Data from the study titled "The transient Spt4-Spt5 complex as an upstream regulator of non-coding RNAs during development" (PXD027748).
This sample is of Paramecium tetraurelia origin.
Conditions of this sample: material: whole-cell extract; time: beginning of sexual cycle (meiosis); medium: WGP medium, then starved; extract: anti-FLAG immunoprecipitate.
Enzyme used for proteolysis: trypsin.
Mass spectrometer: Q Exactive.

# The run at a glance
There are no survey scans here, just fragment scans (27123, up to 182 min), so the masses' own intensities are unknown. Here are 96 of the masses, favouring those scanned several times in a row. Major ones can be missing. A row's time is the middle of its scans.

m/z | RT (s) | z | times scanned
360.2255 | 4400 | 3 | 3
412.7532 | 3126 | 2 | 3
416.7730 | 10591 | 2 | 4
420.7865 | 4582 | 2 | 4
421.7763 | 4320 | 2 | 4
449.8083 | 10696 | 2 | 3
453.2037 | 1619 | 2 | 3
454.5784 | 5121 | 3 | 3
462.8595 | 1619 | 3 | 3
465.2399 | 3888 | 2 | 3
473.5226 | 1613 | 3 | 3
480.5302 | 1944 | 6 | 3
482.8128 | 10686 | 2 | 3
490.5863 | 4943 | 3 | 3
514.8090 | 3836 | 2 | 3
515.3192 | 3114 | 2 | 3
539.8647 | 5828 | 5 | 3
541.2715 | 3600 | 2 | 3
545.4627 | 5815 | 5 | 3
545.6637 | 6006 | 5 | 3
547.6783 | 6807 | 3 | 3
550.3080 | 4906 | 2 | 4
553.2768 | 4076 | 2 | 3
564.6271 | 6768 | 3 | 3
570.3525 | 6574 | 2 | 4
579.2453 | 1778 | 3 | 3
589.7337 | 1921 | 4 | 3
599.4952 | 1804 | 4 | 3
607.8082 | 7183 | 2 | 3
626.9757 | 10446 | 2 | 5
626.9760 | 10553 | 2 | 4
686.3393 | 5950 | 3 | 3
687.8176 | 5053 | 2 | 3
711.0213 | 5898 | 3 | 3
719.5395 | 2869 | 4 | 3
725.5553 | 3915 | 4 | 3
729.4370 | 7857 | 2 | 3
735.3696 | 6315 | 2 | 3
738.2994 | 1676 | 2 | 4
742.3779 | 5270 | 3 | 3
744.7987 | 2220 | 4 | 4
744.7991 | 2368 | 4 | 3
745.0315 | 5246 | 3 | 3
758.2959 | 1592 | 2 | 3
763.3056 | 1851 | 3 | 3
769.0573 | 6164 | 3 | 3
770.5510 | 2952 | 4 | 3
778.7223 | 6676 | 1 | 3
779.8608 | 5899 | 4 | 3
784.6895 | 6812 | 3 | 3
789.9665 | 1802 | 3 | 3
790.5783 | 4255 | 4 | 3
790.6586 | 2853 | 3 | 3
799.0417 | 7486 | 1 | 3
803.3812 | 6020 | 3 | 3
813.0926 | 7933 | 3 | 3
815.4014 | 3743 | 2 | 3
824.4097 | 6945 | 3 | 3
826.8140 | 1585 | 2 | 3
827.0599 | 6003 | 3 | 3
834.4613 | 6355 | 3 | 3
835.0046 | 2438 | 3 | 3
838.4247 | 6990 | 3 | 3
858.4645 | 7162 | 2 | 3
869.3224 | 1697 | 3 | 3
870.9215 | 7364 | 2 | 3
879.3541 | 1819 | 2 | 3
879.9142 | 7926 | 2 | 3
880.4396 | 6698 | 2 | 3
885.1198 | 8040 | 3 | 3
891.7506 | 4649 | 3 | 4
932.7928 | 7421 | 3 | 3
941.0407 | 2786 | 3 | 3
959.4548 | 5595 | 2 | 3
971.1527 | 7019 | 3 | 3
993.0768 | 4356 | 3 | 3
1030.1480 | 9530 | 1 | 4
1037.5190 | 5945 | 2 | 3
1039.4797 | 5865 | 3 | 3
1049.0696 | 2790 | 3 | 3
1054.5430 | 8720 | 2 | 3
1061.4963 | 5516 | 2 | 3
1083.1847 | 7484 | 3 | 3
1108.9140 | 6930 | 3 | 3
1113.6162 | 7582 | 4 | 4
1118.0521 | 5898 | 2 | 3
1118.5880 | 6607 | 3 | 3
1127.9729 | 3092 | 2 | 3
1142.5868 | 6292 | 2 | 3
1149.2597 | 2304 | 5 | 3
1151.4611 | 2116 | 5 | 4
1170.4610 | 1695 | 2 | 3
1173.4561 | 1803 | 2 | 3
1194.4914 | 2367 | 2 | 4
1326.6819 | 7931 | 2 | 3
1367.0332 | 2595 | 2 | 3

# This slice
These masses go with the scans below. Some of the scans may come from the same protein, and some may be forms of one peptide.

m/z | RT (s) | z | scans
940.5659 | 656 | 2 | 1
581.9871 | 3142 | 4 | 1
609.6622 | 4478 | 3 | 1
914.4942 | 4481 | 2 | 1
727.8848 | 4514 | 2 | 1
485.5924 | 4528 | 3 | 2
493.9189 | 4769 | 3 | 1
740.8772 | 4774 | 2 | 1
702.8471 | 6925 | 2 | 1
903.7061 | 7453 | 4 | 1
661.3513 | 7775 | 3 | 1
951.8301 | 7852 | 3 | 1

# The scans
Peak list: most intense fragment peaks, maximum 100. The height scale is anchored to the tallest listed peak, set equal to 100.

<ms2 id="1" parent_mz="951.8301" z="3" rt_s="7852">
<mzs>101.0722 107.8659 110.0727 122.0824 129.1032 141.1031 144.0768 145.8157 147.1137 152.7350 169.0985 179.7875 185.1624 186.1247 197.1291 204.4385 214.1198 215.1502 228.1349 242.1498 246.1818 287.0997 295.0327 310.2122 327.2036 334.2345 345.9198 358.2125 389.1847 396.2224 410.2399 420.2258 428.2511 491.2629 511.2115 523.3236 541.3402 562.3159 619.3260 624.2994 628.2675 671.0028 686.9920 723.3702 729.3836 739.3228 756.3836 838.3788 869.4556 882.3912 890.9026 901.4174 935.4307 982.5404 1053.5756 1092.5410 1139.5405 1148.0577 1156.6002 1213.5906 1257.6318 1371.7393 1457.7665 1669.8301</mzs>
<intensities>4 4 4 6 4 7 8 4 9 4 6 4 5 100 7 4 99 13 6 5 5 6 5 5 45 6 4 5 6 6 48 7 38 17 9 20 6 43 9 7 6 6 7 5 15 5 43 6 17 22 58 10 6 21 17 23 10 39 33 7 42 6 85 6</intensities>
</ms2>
Peptide: NVLTLQGNDLNNVSLTCALIHQACAVK as its M+1 isotope
Reliability: 99%
Fragment annotation: imm. Q = 101.0722, imm. H = 110.0727, y1-H2O = 129.1032, y1 = 147.1137, a2 = 186.1247, b2 = 214.1198, int. LN = 228.1349, int. LQ = 242.1498, y2 = 246.1818, int. GND = 287.0997, b3 = 327.2036, int. LTCA = 389.1847, b4-H2O = 410.2399, y4 = 420.2258, b4 = 428.2511, y5 = 491.2629, b5-H2O = 523.3236, b5 = 541.3402, y6 = 619.3260, y14 2+ = 729.3836, y7 = 756.3836, y8 = 869.4556, y9 = 982.5404, y10 = 1053.5756, y21 2+ = 1092.5410, y22-NH3 2+ = 1148.0577, y11 = 1156.6002, y12 = 1257.6318, y14 = 1457.7665

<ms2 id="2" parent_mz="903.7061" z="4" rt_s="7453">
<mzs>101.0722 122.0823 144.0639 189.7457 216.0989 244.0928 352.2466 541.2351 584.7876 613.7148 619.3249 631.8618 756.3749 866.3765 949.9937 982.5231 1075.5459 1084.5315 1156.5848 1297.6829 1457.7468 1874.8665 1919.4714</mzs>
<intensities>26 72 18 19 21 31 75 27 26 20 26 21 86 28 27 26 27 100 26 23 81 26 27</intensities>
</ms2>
Peptide: NEQEEKNVLTLQGNDLNNVSLTCALIHQACAVK as its M+2 isotope
Reliability: 50%
Could also be: NEQEEKNVLTLQGNDLN(deam)NVSLTCALIHQACAVK as its M+1 isotope (5%)
The 1 Da shift has two readings: isotope or deamidation.
Fragment annotation (top candidate): a2 = 216.0989, b2 = 244.0928, b10-NH3 2+ = 584.7876, y6 = 619.3249, y7 = 756.3749, b9 = 1084.5315, y11 = 1156.5848, y14 = 1457.7468

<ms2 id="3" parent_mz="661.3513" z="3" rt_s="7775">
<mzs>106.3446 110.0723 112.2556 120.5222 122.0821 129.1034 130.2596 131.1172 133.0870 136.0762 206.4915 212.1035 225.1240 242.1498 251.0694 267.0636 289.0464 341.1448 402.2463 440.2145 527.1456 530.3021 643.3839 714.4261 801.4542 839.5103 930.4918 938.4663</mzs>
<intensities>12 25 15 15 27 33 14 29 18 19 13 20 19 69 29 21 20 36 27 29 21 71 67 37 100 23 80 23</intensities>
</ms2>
Peptide: no peptide assigned

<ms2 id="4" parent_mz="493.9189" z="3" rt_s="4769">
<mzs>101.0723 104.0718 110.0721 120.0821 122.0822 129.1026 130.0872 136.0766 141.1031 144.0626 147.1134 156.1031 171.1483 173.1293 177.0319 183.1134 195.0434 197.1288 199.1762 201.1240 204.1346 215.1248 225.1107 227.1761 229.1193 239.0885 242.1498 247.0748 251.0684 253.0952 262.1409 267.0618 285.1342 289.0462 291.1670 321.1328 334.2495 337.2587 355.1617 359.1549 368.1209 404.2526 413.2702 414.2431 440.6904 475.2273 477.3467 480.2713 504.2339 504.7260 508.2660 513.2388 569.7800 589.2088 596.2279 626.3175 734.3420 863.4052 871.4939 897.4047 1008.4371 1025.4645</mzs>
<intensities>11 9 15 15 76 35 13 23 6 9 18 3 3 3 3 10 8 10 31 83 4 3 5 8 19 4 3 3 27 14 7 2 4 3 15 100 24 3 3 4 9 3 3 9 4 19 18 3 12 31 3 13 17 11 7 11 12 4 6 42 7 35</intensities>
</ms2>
Peptide: DLLIQYCRPQCK
Reliability: 99%
Fragment annotation: imm. Q = 101.0723, y1-H2O = 129.1026, y1-NH3 = 130.0872, imm. Y = 136.0766, y1 = 147.1134, a2 = 201.1240, b2 = 229.1193, y7-NH3 2+ = 440.6904, y4 = 475.2273, y8-NH3 2+ = 504.7260, y8 2+ = 513.2388, y9 2+ = 569.7800, y10 2+ = 626.3175, y6 = 734.3420, y7 = 897.4047, y8-NH3 = 1008.4371, y8 = 1025.4645

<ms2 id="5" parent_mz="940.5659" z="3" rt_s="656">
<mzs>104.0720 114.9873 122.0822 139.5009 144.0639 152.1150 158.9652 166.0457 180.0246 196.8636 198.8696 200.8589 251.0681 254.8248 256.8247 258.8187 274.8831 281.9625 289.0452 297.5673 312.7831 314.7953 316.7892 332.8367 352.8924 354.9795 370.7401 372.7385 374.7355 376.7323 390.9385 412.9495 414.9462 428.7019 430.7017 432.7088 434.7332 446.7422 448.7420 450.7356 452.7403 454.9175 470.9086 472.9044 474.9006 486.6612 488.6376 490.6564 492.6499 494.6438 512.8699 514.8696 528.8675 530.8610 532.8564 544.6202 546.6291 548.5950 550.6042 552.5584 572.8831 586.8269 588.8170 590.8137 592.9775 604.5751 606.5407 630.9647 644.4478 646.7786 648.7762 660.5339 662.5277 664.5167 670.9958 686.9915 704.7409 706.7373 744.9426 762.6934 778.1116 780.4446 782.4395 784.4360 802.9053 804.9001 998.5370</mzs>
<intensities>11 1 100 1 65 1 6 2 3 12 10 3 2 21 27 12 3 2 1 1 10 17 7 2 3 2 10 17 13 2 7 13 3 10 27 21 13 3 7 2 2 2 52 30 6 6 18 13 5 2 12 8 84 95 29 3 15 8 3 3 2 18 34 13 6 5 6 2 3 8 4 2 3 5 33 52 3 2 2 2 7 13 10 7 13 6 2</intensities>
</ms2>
Peptide: unassigned

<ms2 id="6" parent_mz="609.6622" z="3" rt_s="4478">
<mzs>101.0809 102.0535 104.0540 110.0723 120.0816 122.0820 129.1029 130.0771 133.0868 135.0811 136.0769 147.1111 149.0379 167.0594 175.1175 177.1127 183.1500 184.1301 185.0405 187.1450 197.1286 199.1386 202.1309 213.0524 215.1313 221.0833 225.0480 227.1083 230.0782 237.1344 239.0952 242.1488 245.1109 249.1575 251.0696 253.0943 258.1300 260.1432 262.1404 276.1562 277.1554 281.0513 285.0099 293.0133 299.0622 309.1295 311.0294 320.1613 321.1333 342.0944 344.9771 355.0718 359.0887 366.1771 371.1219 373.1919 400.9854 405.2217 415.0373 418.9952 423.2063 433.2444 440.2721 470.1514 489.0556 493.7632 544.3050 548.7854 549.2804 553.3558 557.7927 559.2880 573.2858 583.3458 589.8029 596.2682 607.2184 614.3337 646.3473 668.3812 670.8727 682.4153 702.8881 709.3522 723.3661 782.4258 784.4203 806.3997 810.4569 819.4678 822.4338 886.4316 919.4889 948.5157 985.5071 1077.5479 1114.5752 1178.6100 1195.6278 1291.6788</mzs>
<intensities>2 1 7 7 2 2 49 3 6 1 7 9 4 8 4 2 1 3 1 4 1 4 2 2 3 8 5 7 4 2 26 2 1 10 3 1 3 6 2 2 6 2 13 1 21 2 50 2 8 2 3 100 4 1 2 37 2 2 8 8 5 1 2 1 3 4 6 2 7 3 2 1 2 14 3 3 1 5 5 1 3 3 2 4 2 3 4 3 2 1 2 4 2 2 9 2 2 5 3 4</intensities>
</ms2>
Peptide: MKYILTEEHVPIPEK
Reliability: 90%
Fragment annotation: imm. E = 102.0535, imm. M = 104.0540, imm. H = 110.0723, y1-H2O = 129.1029, imm. Y = 136.0769, y1 = 147.1111, b2 = 260.1432, y2 = 276.1562, b3 = 423.2063, b9 2+ = 573.2858, y5 = 583.3458, y10 2+ = 589.8029, y11 2+ = 646.3473, y6 = 682.4153, y12 2+ = 702.8881, y13 2+ = 784.4203, y7 = 819.4678, y8 = 948.5157, y9 = 1077.5479, y10 = 1178.6100, y11 = 1291.6788

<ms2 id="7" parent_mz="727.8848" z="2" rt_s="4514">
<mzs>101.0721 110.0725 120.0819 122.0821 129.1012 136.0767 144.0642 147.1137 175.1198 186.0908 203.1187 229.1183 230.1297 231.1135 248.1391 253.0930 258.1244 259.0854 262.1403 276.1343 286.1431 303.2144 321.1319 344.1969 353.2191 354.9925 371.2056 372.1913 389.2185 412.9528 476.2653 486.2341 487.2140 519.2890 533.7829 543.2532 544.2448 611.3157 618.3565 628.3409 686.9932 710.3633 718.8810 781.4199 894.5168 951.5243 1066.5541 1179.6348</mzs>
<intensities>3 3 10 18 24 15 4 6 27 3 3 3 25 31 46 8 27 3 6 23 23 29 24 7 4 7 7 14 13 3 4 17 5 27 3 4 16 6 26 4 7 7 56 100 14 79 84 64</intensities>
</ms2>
Peptide: QFLDGIYVSEKR
Reliability: 99%
Fragment annotation: a1 = 101.0721, imm. F = 120.0819, imm. Y = 136.0767, y1 = 175.1198, int. LD = 229.1183, a2 = 248.1391, b2-H2O = 258.1244, b2 = 276.1343, y2 = 303.2144, b3-H2O = 371.2056, b3-NH3 = 372.1913, b3 = 389.2185, y8 2+ = 476.2653, b4-H2O = 486.2341, b4-NH3 = 487.2140, y4 = 519.2890, y9 2+ = 533.7829, b5-H2O = 543.2532, b5-NH3 = 544.2448, y5 = 618.3565, parent-H2O 2+ = 718.8810, y6 = 781.4199, y8 = 951.5243, y9 = 1066.5541, y10 = 1179.6348

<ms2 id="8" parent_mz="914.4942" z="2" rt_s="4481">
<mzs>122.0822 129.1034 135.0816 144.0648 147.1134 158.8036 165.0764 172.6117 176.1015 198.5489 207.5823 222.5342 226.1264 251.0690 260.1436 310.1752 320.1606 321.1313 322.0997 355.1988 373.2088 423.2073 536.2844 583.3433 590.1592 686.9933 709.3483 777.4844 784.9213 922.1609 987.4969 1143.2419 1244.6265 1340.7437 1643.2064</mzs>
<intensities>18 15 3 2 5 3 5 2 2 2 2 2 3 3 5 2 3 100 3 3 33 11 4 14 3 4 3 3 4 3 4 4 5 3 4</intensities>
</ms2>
Peptide: MKYILTEEHVPIPEK as its M+1 isotope
Reliability: 85%
Fragment annotation: y1-H2O = 129.1034, y1 = 147.1134, b2 = 260.1436, y3-H2O = 355.1988, y3 = 373.2088, b3 = 423.2073, b4 = 536.2844, y5 = 583.3433, b10 = 1244.6265

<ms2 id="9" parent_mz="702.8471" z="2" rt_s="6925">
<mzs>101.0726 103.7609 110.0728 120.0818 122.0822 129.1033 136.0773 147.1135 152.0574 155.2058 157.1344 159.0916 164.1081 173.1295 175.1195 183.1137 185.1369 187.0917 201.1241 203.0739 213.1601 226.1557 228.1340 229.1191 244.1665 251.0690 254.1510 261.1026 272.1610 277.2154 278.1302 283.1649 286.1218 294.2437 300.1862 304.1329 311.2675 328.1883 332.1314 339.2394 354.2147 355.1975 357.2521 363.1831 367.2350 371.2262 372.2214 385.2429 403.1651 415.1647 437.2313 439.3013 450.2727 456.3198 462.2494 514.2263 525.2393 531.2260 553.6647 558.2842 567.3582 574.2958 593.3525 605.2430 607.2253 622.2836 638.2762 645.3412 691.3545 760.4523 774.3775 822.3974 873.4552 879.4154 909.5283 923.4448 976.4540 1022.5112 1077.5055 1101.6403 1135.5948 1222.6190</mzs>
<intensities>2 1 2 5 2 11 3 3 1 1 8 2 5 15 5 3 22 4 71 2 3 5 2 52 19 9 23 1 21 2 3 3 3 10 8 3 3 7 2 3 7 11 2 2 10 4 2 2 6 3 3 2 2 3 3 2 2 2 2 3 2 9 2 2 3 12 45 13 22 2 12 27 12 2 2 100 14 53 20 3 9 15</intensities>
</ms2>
Peptide: DLVTCVEACVQPK
Reliability: 99%
Fragment annotation: imm. Q = 101.0726, y1-H2O = 129.1033, y1 = 147.1135, a2 = 201.1241, y2-H2O = 226.1557, b2 = 229.1191, y2 = 244.1665, int. VTC-H2O = 286.1218, int. VTC = 304.1329, b3 = 328.1883, int. CVE = 332.1314, y3-H2O = 354.2147, y3-NH3 = 355.1975, y3 = 372.2214, int. CVEA = 403.1651, y8 2+ = 437.2313, b5-H2O = 514.2263, y5 = 574.2958, y6 = 645.3412, y7 = 774.3775, y8 = 873.4552, y9 = 976.4540, y10 = 1077.5055

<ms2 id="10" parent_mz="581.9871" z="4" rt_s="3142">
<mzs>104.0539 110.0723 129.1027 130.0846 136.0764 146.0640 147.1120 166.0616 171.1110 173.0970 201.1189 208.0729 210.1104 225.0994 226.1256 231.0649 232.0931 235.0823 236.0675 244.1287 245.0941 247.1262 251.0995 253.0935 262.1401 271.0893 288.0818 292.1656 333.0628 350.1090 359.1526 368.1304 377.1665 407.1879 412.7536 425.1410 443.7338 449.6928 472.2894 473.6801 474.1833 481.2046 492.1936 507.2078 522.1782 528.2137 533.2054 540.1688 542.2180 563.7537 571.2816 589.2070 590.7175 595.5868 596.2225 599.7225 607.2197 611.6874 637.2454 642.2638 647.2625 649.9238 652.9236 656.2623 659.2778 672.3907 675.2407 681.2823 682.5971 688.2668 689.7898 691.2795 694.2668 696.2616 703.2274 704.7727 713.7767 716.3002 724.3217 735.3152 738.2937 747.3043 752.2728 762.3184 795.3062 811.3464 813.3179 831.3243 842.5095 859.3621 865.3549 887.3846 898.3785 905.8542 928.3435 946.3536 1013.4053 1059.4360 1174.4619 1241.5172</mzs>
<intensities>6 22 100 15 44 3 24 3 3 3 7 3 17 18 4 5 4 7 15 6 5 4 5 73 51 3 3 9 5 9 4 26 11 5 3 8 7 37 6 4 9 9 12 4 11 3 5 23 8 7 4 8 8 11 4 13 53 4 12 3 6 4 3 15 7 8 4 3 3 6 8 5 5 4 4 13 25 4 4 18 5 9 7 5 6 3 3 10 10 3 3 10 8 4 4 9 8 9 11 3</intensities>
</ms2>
Peptide: unknown

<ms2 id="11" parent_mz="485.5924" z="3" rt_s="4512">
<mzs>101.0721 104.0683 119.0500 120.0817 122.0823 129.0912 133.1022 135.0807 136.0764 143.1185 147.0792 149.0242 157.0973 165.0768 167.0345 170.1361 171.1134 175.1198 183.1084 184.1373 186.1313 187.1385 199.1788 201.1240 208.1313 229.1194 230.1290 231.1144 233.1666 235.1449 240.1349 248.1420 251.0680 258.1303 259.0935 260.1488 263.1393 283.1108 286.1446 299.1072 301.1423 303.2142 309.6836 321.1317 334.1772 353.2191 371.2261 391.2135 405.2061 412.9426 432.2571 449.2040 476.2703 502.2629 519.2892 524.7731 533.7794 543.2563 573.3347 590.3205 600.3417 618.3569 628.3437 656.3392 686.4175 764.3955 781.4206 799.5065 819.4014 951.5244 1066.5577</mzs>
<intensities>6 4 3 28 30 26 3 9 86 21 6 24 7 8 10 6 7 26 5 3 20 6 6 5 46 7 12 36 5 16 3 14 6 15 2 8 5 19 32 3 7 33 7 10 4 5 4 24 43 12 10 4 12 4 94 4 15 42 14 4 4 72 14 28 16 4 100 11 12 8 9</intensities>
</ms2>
Same neutral mass as scan 7, in a different charge state and at about the same time. Shared peaks include that scan's y2, y4, y5, y6, y8, y8 2+, y9 and y9 2+.
Peptide: QFLDGIYVSEKR
Reliability: 99%
Fragment annotation: a1 = 101.0721, imm. F = 120.0817, imm. Y = 136.0764, int. GI-CO = 143.1185, int. GI = 171.1134, y1 = 175.1198, int. LD-CO = 201.1240, int. LD = 229.1194, int. YV-CO = 235.1449, a2 = 248.1420, y4 2+ = 260.1488, int. YV = 263.1393, y2 = 303.2142, y5 2+ = 309.6836, int. GIY = 334.1772, y6 2+ = 391.2135, y3 = 432.2571, int. DGIY = 449.2040, y8 2+ = 476.2703, y4-NH3 = 502.2629, y4 = 519.2892, y9-H2O 2+ = 524.7731, y9 2+ = 533.7794, b5-H2O = 543.2563, y10 2+ = 590.3205, y5-H2O = 600.3417, y5 = 618.3569, b6-H2O = 656.3392, y6-NH3 = 764.3955, y6 = 781.4206, b7-H2O = 819.4014, y8 = 951.5244, y9 = 1066.5577

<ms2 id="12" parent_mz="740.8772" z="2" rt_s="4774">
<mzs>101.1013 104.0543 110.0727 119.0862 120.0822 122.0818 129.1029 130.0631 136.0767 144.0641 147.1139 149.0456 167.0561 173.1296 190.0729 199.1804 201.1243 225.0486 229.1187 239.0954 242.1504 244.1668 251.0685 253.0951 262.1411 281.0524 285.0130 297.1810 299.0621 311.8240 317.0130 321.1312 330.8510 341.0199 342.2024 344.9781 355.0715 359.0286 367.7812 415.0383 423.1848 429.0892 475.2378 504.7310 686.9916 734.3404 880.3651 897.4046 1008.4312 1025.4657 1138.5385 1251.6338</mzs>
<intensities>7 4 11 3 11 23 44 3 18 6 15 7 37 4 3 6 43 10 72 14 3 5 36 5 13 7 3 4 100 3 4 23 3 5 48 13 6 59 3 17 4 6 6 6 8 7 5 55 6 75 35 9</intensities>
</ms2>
Peptide: DLLIQYCRPQCK as its M+1 isotope
Reliability: 99%
Fragment annotation: y1-H2O = 129.1029, imm. Y = 136.0767, y1 = 147.1139, a2 = 201.1243, b2 = 229.1187, int. IQ = 242.1504, b3 = 342.2024, y4 = 475.2378, y8-NH3 2+ = 504.7310, y6 = 734.3404, y7-NH3 = 880.3651, y7 = 897.4046, y8-NH3 = 1008.4312, y8 = 1025.4657, y9 = 1138.5385, y10 = 1251.6338

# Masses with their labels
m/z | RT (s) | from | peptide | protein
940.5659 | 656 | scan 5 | unlabelled | -
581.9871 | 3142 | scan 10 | unlabelled | -
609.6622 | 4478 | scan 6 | MKYILTEEHVPIPEK | Large ribosomal subunit protein uL6 alpha-beta domain-containing protein (A0CCS1)
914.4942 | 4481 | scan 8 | MKYILTEEHVPIPEK as its M+1 isotope | Large ribosomal subunit protein uL6 alpha-beta domain-containing protein (A0CCS1)
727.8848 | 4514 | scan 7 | QFLDGIYVSEKR | Large ribosomal subunit protein uL6 alpha-beta domain-containing protein (A0CCS1)
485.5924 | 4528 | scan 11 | QFLDGIYVSEKR | Large ribosomal subunit protein uL6 alpha-beta domain-containing protein (A0CCS1)
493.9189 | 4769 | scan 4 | DLLIQYCRPQCK | Ubiquinol-cytochrome C reductase hinge domain-containing protein (A0CBT7)
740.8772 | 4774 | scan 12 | DLLIQYCRPQCK as its M+1 isotope | Ubiquinol-cytochrome C reductase hinge domain-containing protein (A0CBT7)
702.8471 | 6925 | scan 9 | DLVTCVEACVQPK | Ubiquinol-cytochrome C reductase hinge domain-containing protein (A0CBT7)
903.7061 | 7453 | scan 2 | NEQEEKNVLTLQGNDLNNVSLTCALIHQACAVK as its M+2 isotope (only a guess) | Large ribosomal subunit protein uL6 alpha-beta domain-containing protein (A0CCS1), if the peptide is right
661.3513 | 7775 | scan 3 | unlabelled | -
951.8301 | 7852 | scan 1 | NVLTLQGNDLNNVSLTCALIHQACAVK as its M+1 isotope | Large ribosomal subunit protein uL6 alpha-beta domain-containing protein (A0CCS1)

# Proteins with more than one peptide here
- Scans 1, 6, 7, 8 and 11: 3 peptides of Large ribosomal subunit protein uL6 alpha-beta domain-containing protein (GSPATT00037373001, A0CCS1). These scans cover residues 1-15, 150-176 and 182-193 of its 196 residues. Scan 2 may belong here too.
- Scans 4, 9 and 12: 2 peptides of Ubiquinol-cytochrome C reductase hinge domain-containing protein (GSPATT00037037001, A0CBT7). These scans cover residues 47-58 and 89-101 of its 116 residues.